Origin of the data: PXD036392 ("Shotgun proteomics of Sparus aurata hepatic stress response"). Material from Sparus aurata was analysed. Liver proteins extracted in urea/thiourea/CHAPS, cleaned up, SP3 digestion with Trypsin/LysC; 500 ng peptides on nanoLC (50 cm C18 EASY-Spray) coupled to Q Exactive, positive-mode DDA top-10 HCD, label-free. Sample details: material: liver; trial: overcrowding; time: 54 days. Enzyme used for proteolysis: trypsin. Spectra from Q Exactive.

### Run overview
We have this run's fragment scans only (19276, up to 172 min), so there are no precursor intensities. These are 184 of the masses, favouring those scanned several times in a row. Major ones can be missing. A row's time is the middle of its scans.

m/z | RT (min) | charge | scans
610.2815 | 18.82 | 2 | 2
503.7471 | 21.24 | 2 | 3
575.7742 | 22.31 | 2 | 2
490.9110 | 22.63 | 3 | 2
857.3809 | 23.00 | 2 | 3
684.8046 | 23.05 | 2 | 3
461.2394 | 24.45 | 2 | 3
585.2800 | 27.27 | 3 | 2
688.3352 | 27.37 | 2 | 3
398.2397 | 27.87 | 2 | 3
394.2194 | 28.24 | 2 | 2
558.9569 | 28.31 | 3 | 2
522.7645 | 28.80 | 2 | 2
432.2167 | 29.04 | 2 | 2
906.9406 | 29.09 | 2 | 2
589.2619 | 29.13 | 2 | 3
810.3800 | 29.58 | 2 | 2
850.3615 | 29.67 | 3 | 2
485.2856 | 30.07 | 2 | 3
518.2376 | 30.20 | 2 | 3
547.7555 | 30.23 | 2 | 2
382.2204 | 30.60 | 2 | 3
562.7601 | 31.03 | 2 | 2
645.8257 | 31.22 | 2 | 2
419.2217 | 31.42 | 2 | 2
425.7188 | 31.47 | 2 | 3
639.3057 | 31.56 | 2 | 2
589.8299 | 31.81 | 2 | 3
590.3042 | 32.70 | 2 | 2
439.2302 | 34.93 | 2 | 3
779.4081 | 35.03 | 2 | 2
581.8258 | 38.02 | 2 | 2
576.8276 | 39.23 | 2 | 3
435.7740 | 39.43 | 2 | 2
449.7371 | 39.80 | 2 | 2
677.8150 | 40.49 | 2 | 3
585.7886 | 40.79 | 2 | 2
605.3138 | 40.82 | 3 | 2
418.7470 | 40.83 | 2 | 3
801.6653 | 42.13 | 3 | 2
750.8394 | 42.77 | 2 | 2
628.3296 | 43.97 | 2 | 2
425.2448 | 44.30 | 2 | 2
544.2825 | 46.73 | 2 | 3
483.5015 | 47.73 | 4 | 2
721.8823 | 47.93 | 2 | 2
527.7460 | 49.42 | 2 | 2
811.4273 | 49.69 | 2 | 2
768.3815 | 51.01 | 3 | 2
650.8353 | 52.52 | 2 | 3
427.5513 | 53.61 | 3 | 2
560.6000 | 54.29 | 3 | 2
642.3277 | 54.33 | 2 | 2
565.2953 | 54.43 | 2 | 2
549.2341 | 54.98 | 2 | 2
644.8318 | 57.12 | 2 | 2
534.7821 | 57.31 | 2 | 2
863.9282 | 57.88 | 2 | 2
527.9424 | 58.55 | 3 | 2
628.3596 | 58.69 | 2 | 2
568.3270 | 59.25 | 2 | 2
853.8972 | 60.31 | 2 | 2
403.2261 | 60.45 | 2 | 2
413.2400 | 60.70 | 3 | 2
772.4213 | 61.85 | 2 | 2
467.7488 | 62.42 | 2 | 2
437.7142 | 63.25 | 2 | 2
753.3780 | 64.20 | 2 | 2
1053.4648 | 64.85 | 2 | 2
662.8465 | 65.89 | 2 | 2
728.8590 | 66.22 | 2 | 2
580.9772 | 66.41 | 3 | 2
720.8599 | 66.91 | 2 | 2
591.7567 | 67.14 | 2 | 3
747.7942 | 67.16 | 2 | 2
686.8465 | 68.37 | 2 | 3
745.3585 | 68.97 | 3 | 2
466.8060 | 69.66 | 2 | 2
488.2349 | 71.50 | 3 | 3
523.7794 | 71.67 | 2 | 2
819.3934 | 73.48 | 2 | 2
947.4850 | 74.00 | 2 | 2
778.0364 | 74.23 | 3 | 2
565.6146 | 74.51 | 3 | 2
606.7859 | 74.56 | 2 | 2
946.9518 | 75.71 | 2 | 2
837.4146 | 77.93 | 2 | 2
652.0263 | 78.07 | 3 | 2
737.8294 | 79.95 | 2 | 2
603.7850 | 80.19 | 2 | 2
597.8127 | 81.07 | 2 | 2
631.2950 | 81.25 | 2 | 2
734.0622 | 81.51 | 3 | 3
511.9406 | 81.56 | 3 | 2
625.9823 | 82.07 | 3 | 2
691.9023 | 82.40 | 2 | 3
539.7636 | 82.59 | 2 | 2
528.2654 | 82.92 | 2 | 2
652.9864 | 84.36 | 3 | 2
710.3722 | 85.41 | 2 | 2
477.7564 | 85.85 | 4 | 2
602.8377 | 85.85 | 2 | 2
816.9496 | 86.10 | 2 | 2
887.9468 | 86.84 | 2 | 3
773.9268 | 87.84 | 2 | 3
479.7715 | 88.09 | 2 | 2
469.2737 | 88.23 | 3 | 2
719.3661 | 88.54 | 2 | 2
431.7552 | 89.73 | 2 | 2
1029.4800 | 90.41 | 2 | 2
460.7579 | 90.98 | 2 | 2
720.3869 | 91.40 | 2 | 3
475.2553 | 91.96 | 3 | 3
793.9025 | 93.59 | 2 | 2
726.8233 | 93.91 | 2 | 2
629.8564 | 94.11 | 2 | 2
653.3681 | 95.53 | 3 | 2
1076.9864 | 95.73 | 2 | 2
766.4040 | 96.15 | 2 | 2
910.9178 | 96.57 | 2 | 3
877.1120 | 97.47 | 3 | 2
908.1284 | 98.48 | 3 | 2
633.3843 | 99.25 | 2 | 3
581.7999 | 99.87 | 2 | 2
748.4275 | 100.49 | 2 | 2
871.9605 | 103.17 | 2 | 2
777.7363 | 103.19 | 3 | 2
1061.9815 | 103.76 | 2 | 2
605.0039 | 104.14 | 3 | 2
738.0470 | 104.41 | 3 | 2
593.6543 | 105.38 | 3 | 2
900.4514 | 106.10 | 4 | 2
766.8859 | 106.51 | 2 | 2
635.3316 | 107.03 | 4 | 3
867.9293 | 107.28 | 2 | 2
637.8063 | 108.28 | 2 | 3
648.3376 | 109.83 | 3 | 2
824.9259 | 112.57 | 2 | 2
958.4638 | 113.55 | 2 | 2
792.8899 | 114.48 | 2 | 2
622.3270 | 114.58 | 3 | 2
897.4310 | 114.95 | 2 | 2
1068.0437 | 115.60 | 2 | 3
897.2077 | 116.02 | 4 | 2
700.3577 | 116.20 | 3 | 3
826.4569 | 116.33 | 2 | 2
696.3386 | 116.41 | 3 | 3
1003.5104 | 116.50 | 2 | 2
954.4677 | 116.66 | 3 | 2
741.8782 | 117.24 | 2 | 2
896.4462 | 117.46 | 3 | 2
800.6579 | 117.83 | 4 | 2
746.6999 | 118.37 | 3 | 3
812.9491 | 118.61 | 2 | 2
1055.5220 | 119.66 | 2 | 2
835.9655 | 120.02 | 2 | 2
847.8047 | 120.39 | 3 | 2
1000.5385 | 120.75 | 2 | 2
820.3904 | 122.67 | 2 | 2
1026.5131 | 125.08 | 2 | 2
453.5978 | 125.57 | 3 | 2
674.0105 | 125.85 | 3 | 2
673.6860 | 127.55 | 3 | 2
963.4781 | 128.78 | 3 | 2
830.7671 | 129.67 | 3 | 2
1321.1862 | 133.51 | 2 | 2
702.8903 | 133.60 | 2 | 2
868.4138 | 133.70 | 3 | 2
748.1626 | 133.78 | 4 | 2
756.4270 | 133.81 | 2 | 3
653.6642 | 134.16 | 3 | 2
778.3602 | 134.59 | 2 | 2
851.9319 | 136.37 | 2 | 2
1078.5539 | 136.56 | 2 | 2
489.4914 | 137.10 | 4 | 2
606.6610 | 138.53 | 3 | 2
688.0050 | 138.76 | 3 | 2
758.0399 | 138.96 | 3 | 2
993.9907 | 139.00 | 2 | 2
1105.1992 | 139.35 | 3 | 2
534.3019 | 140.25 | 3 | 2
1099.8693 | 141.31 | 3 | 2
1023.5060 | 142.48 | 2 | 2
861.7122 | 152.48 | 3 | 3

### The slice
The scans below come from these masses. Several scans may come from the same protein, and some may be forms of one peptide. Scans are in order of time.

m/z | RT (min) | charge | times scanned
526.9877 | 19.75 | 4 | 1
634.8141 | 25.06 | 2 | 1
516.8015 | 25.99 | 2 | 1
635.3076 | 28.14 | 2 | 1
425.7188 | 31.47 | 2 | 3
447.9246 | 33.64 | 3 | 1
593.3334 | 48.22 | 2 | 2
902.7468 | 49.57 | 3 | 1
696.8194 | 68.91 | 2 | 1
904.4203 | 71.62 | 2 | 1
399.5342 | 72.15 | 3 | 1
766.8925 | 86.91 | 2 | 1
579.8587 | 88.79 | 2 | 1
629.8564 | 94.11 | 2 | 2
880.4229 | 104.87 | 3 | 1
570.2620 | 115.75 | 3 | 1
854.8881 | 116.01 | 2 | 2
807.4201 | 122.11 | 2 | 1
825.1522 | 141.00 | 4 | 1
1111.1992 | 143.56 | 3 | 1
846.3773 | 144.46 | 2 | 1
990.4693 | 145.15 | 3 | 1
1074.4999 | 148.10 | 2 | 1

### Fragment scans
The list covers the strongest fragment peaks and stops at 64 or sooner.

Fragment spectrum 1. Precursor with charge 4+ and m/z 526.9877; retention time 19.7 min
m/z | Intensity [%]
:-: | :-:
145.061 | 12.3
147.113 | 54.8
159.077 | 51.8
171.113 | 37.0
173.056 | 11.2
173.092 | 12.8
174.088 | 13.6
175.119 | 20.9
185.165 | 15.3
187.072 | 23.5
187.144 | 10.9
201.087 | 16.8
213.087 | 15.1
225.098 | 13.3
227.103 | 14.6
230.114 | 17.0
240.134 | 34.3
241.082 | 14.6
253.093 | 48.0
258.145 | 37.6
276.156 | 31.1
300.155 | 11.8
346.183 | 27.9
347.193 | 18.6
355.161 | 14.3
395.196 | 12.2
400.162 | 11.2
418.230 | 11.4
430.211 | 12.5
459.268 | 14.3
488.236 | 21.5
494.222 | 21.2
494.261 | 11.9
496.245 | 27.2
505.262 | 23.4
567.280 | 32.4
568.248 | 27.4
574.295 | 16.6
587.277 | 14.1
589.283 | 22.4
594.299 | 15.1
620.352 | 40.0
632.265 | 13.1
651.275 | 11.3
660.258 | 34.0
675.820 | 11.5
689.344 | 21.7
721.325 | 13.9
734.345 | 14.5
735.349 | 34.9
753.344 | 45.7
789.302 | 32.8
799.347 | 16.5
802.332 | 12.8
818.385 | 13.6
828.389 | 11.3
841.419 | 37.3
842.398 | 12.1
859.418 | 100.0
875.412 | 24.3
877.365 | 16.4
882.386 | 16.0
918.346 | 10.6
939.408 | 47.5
Matched peaks: 147.113: y1 +K, 276.156: y2 +E, 347.193: y3 +A, 418.230: y4 +A, 505.262: y5 +S, 859.418: y8 +PEQ, 430.211: y8++, 494.261: y9++ +K, 594.299: y11++ +AE, 173.056: b2 +N(deam)G, 660.258: b6, 789.302: b7 +E, 918.346: b8 +E, 258.145: y2-H2O, 488.236: y5-NH3, 145.061: a2, 632.265: a6, 230.114: int(SAA), 355.161: int(PEQ)
ID: N(deam)GDRSEEEAEKPEQSAAEK, 0.95
Protein: GrpE protein homolog (GRPEL1, A0A671XTE9)

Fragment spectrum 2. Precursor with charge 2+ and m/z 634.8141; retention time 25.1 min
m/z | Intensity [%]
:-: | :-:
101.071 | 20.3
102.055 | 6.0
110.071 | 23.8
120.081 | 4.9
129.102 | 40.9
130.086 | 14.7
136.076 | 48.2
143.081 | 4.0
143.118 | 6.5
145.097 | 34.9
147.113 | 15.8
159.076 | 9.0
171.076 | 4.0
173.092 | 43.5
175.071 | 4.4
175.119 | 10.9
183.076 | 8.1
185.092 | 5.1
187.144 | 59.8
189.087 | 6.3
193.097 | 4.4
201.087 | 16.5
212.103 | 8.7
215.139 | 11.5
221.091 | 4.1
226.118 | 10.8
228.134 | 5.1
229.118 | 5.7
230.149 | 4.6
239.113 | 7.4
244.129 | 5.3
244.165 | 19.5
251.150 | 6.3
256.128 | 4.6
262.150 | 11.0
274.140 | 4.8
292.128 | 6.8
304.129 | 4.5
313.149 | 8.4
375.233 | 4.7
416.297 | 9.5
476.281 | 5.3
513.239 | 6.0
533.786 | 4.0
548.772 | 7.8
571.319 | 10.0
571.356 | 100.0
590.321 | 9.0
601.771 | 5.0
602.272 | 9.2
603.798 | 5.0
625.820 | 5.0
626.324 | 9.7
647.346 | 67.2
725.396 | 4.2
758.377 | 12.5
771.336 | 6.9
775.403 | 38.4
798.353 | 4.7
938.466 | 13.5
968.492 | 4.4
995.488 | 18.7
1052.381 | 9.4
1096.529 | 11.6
Matched peaks: 175.119: y1 +R, 262.150: y2 +S, 375.233: y3 +L, 476.281: y4 +T, 590.321: y5 +N, 647.346: y6 +G, 775.403: y7 +Q, 938.466: y8 +Y, 995.488: y9 +G, 1096.529: y10 +T, 548.772: y10++, 173.092: b2 +TA, 274.140: b3 +T, 758.377: y7-NH3, 256.128: b3-H2O, 313.149: b4-H2O, 145.097: a2, 101.071: imm(Q), 136.076: imm(Y)
ID: TATGYQGNTLSR, 0.99
Protein: Anamorsin (CIAPIN1, A0A671WKT7)

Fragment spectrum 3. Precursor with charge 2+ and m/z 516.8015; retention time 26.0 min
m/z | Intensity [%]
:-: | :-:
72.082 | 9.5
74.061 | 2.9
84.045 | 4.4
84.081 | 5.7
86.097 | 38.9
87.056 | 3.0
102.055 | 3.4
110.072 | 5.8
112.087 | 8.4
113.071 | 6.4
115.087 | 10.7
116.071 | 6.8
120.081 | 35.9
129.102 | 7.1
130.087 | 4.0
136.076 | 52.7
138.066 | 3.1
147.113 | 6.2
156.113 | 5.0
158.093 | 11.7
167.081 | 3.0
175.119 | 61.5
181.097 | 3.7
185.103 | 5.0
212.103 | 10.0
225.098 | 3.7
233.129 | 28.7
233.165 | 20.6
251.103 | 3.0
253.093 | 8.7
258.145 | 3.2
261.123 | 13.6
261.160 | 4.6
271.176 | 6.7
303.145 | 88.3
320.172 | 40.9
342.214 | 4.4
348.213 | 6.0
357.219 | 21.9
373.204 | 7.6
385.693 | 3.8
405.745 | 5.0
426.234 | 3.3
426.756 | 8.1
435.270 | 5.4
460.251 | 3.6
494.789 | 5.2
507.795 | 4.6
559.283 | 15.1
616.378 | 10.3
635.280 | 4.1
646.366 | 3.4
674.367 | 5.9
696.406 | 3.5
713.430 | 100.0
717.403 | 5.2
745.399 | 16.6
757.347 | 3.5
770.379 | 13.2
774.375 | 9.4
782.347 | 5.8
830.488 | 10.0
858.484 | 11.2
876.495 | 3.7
Matched peaks: 175.119: y1 +R, 616.378: y6, 713.430: y7 +P, 357.219: y7++, 435.270: y8++ +R, 320.172: b2 +YR, 674.367: b6, 745.399: b7 +A, 373.204: b7++, 858.484: b8 +L, 158.093: y1-NH3, 271.176: y2-NH3, 342.214: y3-NH3, 696.406: y7-NH3, 348.213: y7-H2O++, 426.756: y8-NH3++, 303.145: b2-NH3, 646.366: a6, 717.403: a7, 830.488: a8, 507.795: p-H2O++, 258.145: int(GTV), 426.234: int(PGTVA), 72.082: imm(V), 74.061: imm(T), 86.097: imm(L/I), 112.087: imm(R-NH3), 136.076: imm(Y)
ID: YRPGTVALR, 0.99
Protein: Core Histone H2A/H2B/H3 domain-containing protein (A0A671TM75)

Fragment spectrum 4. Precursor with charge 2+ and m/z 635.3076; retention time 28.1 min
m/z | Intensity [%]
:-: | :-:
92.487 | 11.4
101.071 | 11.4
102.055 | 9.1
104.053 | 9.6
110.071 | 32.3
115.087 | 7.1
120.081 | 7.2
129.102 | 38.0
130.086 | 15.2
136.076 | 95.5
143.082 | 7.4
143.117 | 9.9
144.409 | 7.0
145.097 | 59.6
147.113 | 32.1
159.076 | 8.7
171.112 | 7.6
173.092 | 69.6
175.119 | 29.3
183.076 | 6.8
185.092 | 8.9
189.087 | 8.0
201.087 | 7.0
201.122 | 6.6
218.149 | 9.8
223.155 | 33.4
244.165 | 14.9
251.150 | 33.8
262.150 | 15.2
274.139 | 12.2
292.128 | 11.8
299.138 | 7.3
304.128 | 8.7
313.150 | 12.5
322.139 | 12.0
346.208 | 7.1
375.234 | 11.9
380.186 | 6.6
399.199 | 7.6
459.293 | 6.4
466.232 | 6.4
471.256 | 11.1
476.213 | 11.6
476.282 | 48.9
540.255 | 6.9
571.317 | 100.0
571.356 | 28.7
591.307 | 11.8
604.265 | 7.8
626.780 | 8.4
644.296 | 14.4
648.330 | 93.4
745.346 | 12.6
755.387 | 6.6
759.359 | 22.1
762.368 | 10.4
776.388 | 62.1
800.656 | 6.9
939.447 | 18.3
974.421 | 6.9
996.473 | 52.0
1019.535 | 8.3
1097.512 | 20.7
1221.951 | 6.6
Compared with scan 2, this peptide measures about 0.99 Da heavier. Recurring here: that scan's b2, b3, y1, y2, y3 and y4. Moved by the same mass: that scan's y5 to 591.307, y6 to 648.330, y7 to 776.388, y8 to 939.447, y9 to 996.473.
Matched peaks: 175.119: y1 +R, 262.150: y2 +S, 375.234: y3 +L, 476.282: y4 +T, 591.307: y5 +N(deam), 648.330: y6 +G, 776.388: y7 +Q, 939.447: y8 +Y, 996.473: y9 +G, 1097.512: y10 +T, 173.092: b2 +TA, 274.139: b3 +T, 759.359: y7-NH3, 380.186: y7-NH3++, 540.255: y10-H2O++, 313.150: b4-H2O, 476.213: b5-H2O, 604.265: b6-H2O, 145.097: a2, 159.076: int(TG), 201.122: int(LS), 292.128: int(YQ), 304.128: int(TGY-H2O), 322.139: int(TGY), 101.071: imm(Q), 136.076: imm(Y)
ID: TATGYQGN(deam)TLSR, 0.99
Protein: Anamorsin (CIAPIN1, A0A671WKT7)

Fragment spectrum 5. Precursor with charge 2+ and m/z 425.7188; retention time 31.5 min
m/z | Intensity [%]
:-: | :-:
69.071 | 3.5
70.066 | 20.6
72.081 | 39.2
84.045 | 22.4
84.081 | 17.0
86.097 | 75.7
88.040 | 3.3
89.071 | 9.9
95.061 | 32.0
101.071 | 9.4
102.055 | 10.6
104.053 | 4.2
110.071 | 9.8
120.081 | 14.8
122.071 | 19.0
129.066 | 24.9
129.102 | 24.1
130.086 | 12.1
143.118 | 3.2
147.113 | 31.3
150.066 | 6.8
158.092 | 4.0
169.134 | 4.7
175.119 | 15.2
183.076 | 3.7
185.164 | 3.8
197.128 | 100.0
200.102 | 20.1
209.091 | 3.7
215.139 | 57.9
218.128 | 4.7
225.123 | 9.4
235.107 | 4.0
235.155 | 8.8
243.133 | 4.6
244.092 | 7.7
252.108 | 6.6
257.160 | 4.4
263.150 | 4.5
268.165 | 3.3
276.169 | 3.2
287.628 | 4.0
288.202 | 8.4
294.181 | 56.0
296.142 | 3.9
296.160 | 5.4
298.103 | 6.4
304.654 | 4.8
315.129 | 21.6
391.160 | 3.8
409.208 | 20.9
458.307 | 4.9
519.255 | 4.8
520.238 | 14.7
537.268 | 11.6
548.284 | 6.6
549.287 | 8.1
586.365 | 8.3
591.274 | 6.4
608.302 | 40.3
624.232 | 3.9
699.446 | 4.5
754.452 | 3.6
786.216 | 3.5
Matched peaks: 147.113: y1 +K, 294.181: y2 +F, 409.208: y3 +D, 537.268: y4 +Q, 608.302: y5 +A, 304.654: y5++, 243.133: b2 +EI, 129.102: y1-H2O, 130.086: y1-NH3, 276.169: y2-H2O, 519.255: y4-H2O, 520.238: y4-NH3, 591.274: y5-NH3, 296.142: y5-NH3++, 225.123: b2-H2O, 296.160: b3-H2O, 102.055: a1, 215.139: a2, 200.102: int(AQ), 244.092: int(QD), 315.129: int(AQD), 391.160: int(QDF), 84.045: imm(E-H2O), 84.081: imm(K-NH3), 86.097: imm(L/I), 88.040: imm(D), 101.071: imm(Q), 120.081: imm(F)
ID: EIAQDFK, 0.90
Protein: Core Histone H2A/H2B/H3 domain-containing protein (A0A671TM75)

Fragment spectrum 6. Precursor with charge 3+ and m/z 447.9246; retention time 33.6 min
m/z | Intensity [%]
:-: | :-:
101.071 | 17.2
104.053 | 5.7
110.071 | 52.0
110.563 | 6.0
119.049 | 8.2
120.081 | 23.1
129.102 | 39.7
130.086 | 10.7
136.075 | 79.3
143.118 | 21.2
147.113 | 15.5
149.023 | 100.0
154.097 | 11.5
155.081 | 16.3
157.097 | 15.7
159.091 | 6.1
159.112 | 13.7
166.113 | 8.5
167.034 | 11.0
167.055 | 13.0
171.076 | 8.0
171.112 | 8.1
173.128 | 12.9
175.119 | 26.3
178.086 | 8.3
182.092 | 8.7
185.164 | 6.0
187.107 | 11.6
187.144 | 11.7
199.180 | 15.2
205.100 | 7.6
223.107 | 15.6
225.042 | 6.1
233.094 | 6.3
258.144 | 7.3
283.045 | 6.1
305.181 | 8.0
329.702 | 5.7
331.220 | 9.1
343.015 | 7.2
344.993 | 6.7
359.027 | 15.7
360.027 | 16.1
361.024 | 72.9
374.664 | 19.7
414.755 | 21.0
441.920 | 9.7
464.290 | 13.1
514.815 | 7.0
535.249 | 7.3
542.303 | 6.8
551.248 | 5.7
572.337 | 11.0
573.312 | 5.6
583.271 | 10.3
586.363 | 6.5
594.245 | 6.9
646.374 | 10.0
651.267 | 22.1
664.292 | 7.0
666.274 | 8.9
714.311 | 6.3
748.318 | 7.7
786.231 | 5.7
Matched peaks: 175.119: y1 +R, 331.220: y2 +R, 166.113: y2++, 329.702: y5++ +VVE, 414.755: y7++ +GL, 464.290: y8++ +V, 514.815: y9++ +T, 542.303: y4-NH3, 182.092: b2-H2O, 101.071: a1, 441.920: p-H2O+++
ID: QANTVGLVVERR, 0.90
Protein: 3-hydroxyanthranilate 3,4-dioxygenase (HAAO, A0A671V7P0)

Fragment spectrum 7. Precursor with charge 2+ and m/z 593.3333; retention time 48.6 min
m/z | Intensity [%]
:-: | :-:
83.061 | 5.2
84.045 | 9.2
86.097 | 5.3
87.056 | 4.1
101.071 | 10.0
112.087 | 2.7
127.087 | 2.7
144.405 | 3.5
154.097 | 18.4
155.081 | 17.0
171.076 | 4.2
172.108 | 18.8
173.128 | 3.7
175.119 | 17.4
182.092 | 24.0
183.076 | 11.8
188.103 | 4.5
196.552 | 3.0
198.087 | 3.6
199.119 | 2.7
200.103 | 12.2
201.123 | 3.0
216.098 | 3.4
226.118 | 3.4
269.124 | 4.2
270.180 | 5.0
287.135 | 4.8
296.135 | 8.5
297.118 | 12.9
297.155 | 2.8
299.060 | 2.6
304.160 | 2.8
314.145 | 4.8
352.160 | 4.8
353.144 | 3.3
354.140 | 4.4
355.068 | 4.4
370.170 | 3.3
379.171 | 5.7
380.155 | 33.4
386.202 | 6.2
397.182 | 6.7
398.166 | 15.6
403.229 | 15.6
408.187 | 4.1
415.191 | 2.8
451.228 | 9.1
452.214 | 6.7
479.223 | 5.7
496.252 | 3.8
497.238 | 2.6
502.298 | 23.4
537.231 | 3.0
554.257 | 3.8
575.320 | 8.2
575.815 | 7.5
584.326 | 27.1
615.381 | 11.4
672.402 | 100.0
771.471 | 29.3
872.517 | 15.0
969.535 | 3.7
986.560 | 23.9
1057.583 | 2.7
Matched peaks: 175.119: y1 +R, 304.160: y2 +E, 403.229: y3 +V, 502.298: y4 +V, 615.381: y5 +L, 672.402: y6 +G, 771.471: y7 +V, 872.517: y8 +T, 986.560: y9 +N, 200.103: b2 +QA, 314.145: b3 +N, 415.191: b4 +T, 287.135: y2-NH3, 386.202: y3-NH3, 969.535: y9-NH3, 182.092: b2-H2O, 183.076: b2-NH3, 296.135: b3-H2O, 297.118: b3-NH3, 397.182: b4-H2O, 398.166: b4-NH3, 496.252: b5-H2O, 497.238: b5-NH3, 554.257: b6-NH3, 101.071: a1, 172.108: a2, 584.326: p-H2O++, 173.128: int(TV-CO), 188.103: int(NT-CO), 198.087: int(NT-H2O), 201.123: int(TV), 216.098: int(NT), 270.180: int(VGL), 84.045: imm(E-H2O), 86.097: imm(L/I), 87.056: imm(N), 112.087: imm(R-NH3)
ID: QANTVGLVVER, 0.99
Protein: 3-hydroxyanthranilate 3,4-dioxygenase (HAAO, A0A671V7P0)

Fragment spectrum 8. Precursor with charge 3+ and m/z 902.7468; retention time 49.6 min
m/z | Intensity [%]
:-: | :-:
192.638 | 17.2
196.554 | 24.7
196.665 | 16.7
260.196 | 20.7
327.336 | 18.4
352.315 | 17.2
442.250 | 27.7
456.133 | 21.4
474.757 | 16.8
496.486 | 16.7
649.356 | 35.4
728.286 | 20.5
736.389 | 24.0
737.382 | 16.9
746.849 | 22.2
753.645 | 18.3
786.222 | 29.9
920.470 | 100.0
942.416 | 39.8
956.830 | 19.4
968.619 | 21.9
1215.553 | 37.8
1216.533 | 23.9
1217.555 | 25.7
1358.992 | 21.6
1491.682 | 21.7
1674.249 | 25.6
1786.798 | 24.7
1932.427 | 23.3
Matched peaks: 260.196: y2 +LK, 649.356: y5 +PYE, 736.389: y6 +S, 920.470: y8 +PS, 1491.682: y14, 942.416: b8, 1215.553: b11 +VSS, 1786.798: b17
ID: KTEPDQDQVSSPSGDTNPSSPYELK, 0.90
Protein: Acid phosphatase 6, lysophosphatidic (ACP6, A0A671W8M9)

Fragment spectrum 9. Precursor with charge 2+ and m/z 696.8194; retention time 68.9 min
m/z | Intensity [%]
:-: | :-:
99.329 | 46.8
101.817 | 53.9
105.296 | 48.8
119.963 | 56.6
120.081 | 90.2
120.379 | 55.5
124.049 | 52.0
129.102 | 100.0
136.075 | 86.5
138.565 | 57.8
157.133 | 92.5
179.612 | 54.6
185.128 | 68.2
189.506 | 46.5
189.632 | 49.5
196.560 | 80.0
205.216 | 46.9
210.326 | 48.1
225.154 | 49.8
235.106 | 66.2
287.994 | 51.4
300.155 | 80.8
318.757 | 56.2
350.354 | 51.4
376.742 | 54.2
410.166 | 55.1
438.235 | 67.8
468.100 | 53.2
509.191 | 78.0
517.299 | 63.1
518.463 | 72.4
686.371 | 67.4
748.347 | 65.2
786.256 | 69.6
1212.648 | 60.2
Matched peaks: 438.235: y3 +YQK, 185.128: b2 +LA, 300.155: b3 +D, 129.102: y1-H2O, 157.133: a2, 509.191: int(SYEE), 120.081: imm(F), 136.075: imm(Y)
ID: LADFSYEEYQK, 0.90
Protein: BOS complex subunit NCLN (NCLN, A0A671YQ74)

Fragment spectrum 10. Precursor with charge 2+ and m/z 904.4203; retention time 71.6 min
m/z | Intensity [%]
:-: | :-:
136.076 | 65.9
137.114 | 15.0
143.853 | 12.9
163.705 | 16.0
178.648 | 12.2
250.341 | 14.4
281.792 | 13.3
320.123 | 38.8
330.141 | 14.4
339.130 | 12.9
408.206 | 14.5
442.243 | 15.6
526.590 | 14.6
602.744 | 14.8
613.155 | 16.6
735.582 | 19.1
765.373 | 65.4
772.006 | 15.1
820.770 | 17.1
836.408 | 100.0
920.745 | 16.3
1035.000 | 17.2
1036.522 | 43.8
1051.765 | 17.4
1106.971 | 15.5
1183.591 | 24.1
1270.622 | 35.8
Matched peaks: 408.206: y4, 765.373: y8, 836.408: y9 +A, 1036.522: y11 +SI, 1183.591: y12 +F, 1270.622: y13 +S, 320.123: b3-H2O, 330.141: int(AGSN), 136.076: imm(Y)
ID: SSYAESFSIAGSNVSSSK, 0.90
Protein: Thymopoietin b (TMPO, A0A671VAU6)

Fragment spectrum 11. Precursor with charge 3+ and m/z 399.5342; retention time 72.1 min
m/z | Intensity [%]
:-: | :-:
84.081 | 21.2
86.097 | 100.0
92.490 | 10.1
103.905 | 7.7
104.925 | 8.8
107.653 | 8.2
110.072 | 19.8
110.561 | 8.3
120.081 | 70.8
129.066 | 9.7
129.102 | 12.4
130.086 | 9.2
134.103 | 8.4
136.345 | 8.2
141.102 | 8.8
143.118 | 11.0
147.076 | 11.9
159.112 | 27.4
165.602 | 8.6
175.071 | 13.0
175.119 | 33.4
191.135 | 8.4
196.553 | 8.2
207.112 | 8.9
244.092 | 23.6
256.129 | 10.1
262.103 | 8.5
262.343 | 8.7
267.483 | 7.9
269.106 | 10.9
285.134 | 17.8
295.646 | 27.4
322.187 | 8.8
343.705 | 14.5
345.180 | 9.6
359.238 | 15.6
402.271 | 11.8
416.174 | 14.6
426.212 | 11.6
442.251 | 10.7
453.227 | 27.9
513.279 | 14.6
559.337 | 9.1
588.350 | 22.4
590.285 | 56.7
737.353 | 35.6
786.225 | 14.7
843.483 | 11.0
Matched peaks: 175.119: y1 +R, 322.187: y2 +F, 453.227: y3 +M, 590.285: y4 +H, 295.646: y4++, 737.353: y5 +F, 256.129: b3-H2O, 159.112: a2, 244.092: int(SSS-H2O), 262.103: int(SSS), 416.174: int(FHM), 110.072: imm(H), 120.081: imm(F)
ID: VSSSVFHMFR, 0.99
Protein: Transmembrane p24 trafficking protein 6 (TMED6, A0A671U725)

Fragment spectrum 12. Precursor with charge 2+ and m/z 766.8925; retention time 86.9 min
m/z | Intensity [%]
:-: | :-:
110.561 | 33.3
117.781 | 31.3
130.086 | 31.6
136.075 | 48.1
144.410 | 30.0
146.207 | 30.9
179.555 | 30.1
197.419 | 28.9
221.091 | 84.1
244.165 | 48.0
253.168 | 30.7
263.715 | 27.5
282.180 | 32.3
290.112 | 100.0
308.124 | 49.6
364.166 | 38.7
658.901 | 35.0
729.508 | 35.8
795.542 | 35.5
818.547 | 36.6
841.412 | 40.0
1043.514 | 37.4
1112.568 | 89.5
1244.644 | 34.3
Matched peaks: 244.165: y2 +PK, 1112.568: y9, 221.091: b2 +GY, 308.124: b3 +S, 130.086: y1-NH3, 290.112: b3-H2O, 136.075: imm(Y)
ID: GYSIPEC(cam)QQLLPK, 0.90
Protein: Citrate synthase (CS, A0A0B4KJH3)

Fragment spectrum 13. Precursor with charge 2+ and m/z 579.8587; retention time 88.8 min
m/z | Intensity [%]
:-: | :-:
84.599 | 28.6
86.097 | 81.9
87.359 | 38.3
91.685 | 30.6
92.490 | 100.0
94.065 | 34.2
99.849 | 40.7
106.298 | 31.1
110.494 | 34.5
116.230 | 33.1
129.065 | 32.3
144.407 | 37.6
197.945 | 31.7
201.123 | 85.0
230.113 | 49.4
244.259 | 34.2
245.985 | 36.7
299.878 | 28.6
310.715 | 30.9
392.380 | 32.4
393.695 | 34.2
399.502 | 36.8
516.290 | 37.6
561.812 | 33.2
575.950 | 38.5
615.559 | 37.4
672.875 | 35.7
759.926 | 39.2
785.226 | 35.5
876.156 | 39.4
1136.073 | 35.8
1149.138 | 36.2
Matched peaks: no assignments
ID: unidentified

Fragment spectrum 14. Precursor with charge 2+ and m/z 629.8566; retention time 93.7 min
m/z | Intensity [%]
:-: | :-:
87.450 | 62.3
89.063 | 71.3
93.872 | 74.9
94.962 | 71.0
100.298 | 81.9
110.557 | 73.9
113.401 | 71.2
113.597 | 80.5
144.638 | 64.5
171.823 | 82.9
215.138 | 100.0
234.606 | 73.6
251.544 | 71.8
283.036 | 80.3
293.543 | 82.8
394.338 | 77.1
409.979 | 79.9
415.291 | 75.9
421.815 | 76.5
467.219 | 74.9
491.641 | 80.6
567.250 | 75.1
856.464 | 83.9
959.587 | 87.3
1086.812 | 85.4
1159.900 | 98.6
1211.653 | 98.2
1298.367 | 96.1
Matched peaks: no assignments
ID: unidentified

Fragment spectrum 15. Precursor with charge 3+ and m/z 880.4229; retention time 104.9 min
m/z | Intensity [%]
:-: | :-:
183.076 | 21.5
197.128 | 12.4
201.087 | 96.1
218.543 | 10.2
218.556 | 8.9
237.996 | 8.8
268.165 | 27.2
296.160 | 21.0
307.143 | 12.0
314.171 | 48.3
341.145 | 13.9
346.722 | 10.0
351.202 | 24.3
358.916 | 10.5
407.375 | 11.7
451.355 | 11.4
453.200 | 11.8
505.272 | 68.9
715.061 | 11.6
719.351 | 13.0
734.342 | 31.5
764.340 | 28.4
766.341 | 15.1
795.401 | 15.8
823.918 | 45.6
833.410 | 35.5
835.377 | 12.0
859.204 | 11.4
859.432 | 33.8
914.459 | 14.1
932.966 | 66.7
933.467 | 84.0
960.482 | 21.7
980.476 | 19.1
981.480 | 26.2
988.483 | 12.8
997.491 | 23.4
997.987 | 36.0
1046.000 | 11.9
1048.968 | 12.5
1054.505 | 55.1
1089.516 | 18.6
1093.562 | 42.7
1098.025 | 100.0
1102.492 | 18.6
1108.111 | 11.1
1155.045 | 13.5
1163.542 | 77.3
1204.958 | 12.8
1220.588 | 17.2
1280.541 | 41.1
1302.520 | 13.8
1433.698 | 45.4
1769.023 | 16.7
Matched peaks: 505.272: y4, 734.342: y6 +ND, 833.410: y7 +V, 980.476: y8 +F, 1093.562: y9 +L, 1433.698: y12 +PQD, 795.401: y13++ +R, 823.918: y14++ +G, 859.432: y15++ +A, 932.966: y16++ +F, 997.491: y17++ +E, 1054.505: y18++ +N, 1098.025: y19++ +S, 1163.542: y20++ +M, 201.087: b2 +EA, 314.171: b3 +L, 988.483: y17-H2O++, 1046.000: y18-NH3++, 1089.516: y19-NH3++, 183.076: b2-H2O, 296.160: b3-H2O, 341.145: int(PQD), 933.467: y16++ isotope, 997.987: y17++ isotope
ID: EALMSNEFAGRPQDLFVNDTTQR, 0.99
Protein: Cytochrome P450 2F2-like (LOC115585903, A0A671VJE1)

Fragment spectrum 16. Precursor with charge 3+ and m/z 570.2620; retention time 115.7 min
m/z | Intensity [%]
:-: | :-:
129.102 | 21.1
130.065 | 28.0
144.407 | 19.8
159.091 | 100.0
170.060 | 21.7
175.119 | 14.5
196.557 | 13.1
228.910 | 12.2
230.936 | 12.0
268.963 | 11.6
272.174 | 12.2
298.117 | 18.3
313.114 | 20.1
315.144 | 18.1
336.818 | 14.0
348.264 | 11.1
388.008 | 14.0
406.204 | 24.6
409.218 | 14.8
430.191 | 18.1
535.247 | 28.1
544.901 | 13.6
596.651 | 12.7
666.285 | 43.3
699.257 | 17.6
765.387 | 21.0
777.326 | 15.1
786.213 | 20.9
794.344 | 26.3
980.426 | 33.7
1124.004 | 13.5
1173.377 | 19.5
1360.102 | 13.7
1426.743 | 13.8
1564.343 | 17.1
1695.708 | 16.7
Matched peaks: 175.119: y1 +R, 406.204: y4 +GSS, 535.247: y5 +E, 666.285: y6 +M, 794.344: y7 +Q, 980.426: y8 +W, 430.191: b4, 313.114: b3-H2O, 315.144: int(WQ), 159.091: imm(W)
ID: QSDVWIWQMEGSSR, 0.99
Protein: 3-hydroxyanthranilate 3,4-dioxygenase (HAAO, A0A671V7P0)

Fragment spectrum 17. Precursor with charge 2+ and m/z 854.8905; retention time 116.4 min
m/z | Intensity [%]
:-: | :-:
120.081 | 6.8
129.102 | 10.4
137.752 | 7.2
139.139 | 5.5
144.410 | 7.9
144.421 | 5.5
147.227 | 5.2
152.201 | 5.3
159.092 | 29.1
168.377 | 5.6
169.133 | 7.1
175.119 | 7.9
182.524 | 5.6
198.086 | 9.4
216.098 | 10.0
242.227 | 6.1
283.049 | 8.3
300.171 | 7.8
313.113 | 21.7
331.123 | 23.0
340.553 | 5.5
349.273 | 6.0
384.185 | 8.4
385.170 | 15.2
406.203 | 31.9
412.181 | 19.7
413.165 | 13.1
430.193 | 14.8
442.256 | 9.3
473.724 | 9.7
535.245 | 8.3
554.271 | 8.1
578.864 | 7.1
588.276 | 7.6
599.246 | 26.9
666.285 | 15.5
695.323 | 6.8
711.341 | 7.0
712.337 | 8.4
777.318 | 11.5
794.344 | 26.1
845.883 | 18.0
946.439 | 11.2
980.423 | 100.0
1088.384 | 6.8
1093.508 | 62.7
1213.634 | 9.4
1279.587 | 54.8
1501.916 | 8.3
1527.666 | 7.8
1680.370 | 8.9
The same neutral mass as scan 16, in a different charge state. Shared peaks include scan 16's b4, y1, y4, y5, y6, y7 and y8.
Matched peaks: 175.119: y1 +R, 406.203: y4 +GSS, 535.245: y5 +E, 666.285: y6 +M, 794.344: y7 +Q, 980.423: y8 +W, 1093.508: y9 +I, 1279.587: y10 +W, 216.098: b2 +QS, 331.123: b3 +D, 430.193: b4 +V, 777.318: y7-NH3, 198.086: b2-H2O, 313.113: b3-H2O, 412.181: b4-H2O, 413.165: b4-NH3, 599.246: b5-NH3, 711.341: b6-H2O, 845.883: p-H2O++, 300.171: int(WI), 159.092: imm(W)
ID: QSDVWIWQMEGSSR, 0.99
Protein: 3-hydroxyanthranilate 3,4-dioxygenase (HAAO, A0A671V7P0)

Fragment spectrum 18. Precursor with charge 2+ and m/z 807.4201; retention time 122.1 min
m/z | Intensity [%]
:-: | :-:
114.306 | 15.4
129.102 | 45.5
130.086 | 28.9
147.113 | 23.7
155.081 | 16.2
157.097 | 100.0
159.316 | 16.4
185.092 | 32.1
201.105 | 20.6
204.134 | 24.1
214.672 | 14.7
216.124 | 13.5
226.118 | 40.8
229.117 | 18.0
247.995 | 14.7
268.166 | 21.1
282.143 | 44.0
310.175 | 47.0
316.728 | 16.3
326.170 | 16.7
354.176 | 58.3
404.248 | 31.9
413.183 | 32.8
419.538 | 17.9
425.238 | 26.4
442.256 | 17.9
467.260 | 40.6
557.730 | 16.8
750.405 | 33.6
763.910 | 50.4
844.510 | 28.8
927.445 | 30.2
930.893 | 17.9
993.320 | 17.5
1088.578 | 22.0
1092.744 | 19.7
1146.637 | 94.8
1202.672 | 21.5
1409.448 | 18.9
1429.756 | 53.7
Matched peaks: 147.113: y1 +K, 204.134: y2 +G, 404.248: y4 +SI, 844.510: y8, 1088.578: y10 +ED, 1429.756: y13 +PML, 763.910: y14++ +P, 185.092: b2 +SP, 282.143: b3 +P, 413.183: b4 +M, 129.102: y1-H2O, 130.086: y1-NH3, 157.097: a2
ID: SPPMLEDEVLVSIGK, 0.90
Protein: NADP-dependent oxidoreductase domain-containing protein (LOC115587196, A0A671YX22)

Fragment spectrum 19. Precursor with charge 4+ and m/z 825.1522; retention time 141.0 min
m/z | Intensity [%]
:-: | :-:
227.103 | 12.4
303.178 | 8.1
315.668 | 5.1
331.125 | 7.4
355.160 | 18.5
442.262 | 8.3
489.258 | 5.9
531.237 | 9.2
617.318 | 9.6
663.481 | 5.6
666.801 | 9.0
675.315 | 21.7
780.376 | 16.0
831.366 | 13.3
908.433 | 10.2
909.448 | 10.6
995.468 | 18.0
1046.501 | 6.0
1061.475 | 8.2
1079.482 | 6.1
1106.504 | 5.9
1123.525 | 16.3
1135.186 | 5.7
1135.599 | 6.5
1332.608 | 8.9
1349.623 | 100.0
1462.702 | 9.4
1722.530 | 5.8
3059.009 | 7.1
Matched peaks: 303.178: y2 +QR, 489.258: y3 +W, 617.318: y4 +Q, 780.376: y5 +Y, 908.433: y6 +Q, 995.468: y7 +S, 1123.525: y8 +Q, 1349.623: y10 +PE, 675.315: y10++, 1462.702: y11 +I, 831.366: b7, 1079.482: b9 +FT, 1106.504: y8-NH3, 666.801: y10-NH3++, 1061.475: b9-H2O, 227.103: int(PE), 331.125: int(SAGD), 355.160: int(PEQ)
ID: VTMNQQEFTLSAGDSLLIPEQSQYQWQR, 0.90
Protein: 3-hydroxyanthranilate 3,4-dioxygenase (HAAO, A0A671V7P0)

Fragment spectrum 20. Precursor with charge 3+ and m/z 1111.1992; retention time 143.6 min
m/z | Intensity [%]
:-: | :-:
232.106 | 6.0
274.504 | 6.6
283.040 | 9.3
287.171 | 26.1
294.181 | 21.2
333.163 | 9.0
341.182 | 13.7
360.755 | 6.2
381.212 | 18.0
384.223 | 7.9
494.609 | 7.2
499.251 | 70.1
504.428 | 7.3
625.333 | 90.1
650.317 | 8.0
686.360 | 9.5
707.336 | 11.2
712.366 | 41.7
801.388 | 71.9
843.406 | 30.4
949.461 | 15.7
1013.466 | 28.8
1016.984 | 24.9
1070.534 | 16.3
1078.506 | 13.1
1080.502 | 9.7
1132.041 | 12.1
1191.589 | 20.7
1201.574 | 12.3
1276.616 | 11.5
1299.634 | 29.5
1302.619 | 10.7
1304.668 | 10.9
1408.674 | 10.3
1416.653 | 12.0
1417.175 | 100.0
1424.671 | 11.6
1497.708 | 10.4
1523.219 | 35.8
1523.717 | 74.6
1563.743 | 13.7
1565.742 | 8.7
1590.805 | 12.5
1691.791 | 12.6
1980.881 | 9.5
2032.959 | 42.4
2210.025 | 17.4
Matched peaks: 294.181: y2 +FK, 381.212: y3 +S, 625.333: y5 +PF, 712.366: y6 +S, 843.406: y7 +M, 1070.534: y9 +NL, 1201.574: y10 +M, 1302.619: y11 +T, 1416.653: y12 +N, 1563.743: y13 +F, 1691.791: y14 +Q, 2032.959: y17 +PPF, 1016.984: y17++, 1417.175: y24++, 1523.219: y26++ +PD, 287.171: b3 +TGK, 384.223: b4 +P, 499.251: b5 +D, 1299.634: b12, 650.317: b12++, 1408.674: y24-NH3++, 949.461: b17-H2O++, 341.182: int(KPD), 686.360: int(PGEVFR), 1523.717: y26++ isotope
ID: TGKPDPGEVFRDPPFQFNTMNLMSPFSFK, 0.99
Protein: 3-hydroxyanthranilate 3,4-dioxygenase (HAAO, A0A671V7P0)

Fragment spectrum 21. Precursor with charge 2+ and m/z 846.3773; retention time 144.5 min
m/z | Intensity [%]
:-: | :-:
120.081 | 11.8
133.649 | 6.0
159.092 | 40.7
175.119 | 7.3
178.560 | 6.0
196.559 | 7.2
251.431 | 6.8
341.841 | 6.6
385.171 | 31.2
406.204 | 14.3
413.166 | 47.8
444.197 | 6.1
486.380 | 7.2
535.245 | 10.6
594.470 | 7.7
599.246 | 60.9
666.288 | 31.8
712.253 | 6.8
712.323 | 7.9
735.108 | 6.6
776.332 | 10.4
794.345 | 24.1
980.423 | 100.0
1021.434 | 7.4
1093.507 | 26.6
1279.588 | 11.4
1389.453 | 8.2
Relative to scan 16, this peptide measures about 17.02 Da lighter. The peaks in common include scan 16's y1, y4, y5, y6, y7 and y8. Moved by the same mass: scan 16's b4 to 413.166.
Matched peaks: 175.119: y1 +R, 406.204: y4 +GSS, 535.245: y5 +E, 666.288: y6 +M, 794.345: y7 +Q, 980.423: y8 +W, 1093.507: y9 +I, 1279.588: y10 +W, 413.166: b4, 599.246: b5 +W, 712.323: b6 +I, 776.332: y7-H2O, 385.171: a4, 159.092: imm(W)
ID: (pyro)-QSDVWIWQMEGSSR, 0.99
Protein: 3-hydroxyanthranilate 3,4-dioxygenase (HAAO, A0A671V7P0)

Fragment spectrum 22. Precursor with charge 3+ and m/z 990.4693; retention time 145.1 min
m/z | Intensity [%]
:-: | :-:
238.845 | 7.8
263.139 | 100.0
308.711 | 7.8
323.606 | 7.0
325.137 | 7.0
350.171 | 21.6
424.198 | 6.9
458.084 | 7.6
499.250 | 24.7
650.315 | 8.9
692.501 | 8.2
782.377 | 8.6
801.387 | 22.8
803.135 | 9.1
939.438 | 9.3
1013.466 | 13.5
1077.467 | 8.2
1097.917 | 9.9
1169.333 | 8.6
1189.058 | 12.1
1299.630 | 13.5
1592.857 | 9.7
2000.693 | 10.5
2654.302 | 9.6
Compared with scan 20, this peptide measures about 362.19 Da lighter. Recurring here: that scan's b5, b12 and b12++. Moved by the same mass: scan 20's y5 to 263.139 (y2 here), y6 to 350.171 (y3 here).
Matched peaks: 263.139: y2 +PF, 350.171: y3 +S, 499.250: b5, 1299.630: b12, 650.315: b12++
ID: TGKPDPGEVFRDPPFQFNTMNLMSPF, 0.60
Protein: 3-hydroxyanthranilate 3,4-dioxygenase (HAAO, A0A671V7P0), if the peptide is right

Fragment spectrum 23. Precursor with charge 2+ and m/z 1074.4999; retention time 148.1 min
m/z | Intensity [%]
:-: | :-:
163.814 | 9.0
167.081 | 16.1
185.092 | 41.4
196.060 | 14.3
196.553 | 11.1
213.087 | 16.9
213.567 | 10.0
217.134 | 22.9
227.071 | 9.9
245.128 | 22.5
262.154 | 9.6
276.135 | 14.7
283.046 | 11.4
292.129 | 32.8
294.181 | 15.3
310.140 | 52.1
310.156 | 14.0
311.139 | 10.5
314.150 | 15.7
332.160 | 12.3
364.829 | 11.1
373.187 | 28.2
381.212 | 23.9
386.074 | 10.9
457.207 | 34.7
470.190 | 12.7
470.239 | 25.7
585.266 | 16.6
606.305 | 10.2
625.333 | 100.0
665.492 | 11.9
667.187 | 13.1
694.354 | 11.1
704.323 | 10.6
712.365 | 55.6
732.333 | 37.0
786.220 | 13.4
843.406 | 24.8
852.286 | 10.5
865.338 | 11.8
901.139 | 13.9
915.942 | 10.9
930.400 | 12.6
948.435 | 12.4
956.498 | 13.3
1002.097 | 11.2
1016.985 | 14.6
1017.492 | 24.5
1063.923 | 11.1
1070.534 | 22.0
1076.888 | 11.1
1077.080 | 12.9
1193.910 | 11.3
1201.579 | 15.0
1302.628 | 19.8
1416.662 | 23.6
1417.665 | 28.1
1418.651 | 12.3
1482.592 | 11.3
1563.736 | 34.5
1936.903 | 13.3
Compared with scan 20, the neutral mass is about 1183.59 Da lighter. The peaks in common include that scan's y6, y7, y9, y10, y11, y12, y13 and y17++.
Matched peaks: 294.181: y2 +FK, 381.212: y3 +S, 625.333: y5 +PF, 712.365: y6 +S, 843.406: y7 +M, 956.498: y8 +L, 1070.534: y9 +N, 1201.579: y10 +M, 1302.628: y11 +T, 1416.662: y12 +N, 1563.736: y13 +F, 1016.985: y17++, 213.087: b2 +DP, 310.140: b3 +P, 457.207: b4 +F, 585.266: b5 +Q, 732.333: b6 +F, 694.354: y6-H2O, 292.129: b3-H2O, 930.400: b8-NH3, 185.092: a2, 217.134: int(PF-CO), 245.128: int(PF), 276.135: int(FQ), 314.150: int(SPF-H2O), 332.160: int(SPF), 373.187: int(PFQ), 470.239: int(PPFQ), 1017.492: y17++ isotope, 1417.665: y12 isotope
ID: DPPFQFNTMNLMSPFSFK, 0.99
Protein: 3-hydroxyanthranilate 3,4-dioxygenase (HAAO, A0A671V7P0)

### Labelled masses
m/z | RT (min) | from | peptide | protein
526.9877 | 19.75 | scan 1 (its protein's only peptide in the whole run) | N(deam)GDRSEEEAEKPEQSAAEK | GRPEL1 (rests on one peptide)
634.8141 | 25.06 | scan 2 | TATGYQGNTLSR | CIAPIN1
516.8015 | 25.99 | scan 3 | YRPGTVALR | Core Histone H2A/H2B/H3 domain-containing protein (A0A671TM75)
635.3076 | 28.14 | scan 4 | TATGYQGN(deam)TLSR | CIAPIN1
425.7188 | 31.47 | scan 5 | EIAQDFK | Core Histone H2A/H2B/H3 domain-containing protein (A0A671TM75)
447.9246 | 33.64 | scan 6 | QANTVGLVVERR | HAAO
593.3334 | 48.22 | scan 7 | QANTVGLVVER | HAAO
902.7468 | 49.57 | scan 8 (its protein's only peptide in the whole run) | KTEPDQDQVSSPSGDTNPSSPYELK | ACP6 (rests on one peptide)
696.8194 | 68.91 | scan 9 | LADFSYEEYQK | NCLN
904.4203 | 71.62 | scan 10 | SSYAESFSIAGSNVSSSK | TMPO
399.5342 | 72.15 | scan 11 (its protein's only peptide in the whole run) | VSSSVFHMFR | TMED6 (rests on one peptide)
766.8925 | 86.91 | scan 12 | GYSIPEC(cam)QQLLPK | Citrate synthase (A0A0B4KJH3)
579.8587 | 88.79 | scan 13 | unassigned | -
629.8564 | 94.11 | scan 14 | unassigned | -
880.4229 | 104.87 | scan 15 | EALMSNEFAGRPQDLFVNDTTQR | Cytochrome P450 2F2-like (A0A671VJE1)
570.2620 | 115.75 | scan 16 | QSDVWIWQMEGSSR | HAAO
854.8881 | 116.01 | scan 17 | QSDVWIWQMEGSSR | HAAO
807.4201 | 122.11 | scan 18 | SPPMLEDEVLVSIGK | NADP-dependent oxidoreductase domain-containing protein (A0A671YX22)
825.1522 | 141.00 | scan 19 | VTMNQQEFTLSAGDSLLIPEQSQYQWQR | HAAO
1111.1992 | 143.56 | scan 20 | TGKPDPGEVFRDPPFQFNTMNLMSPFSFK | HAAO
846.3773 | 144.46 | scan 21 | (pyro)-QSDVWIWQMEGSSR | HAAO
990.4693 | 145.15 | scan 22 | TGKPDPGEVFRDPPFQFNTMNLMSPF (uncertain) | HAAO, if the peptide is right
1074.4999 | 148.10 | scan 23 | DPPFQFNTMNLMSPFSFK | HAAO

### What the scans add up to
- Scans 3 and 5: 2 peptides of Core Histone H2A/H2B/H3 domain-containing protein (A0A671TM75). These scans cover residues 126-134 and 158-164 of its 220 residues.
- Scans 6, 7, 16, 17, 19, 20, 21 and 23: 6 peptides of 3-hydroxyanthranilate 3,4-dioxygenase (HAAO, A0A671V7P0). These scans cover residues 99-110, 159-187 and 228-269 of its 287 residues. Scan 22 may belong here too.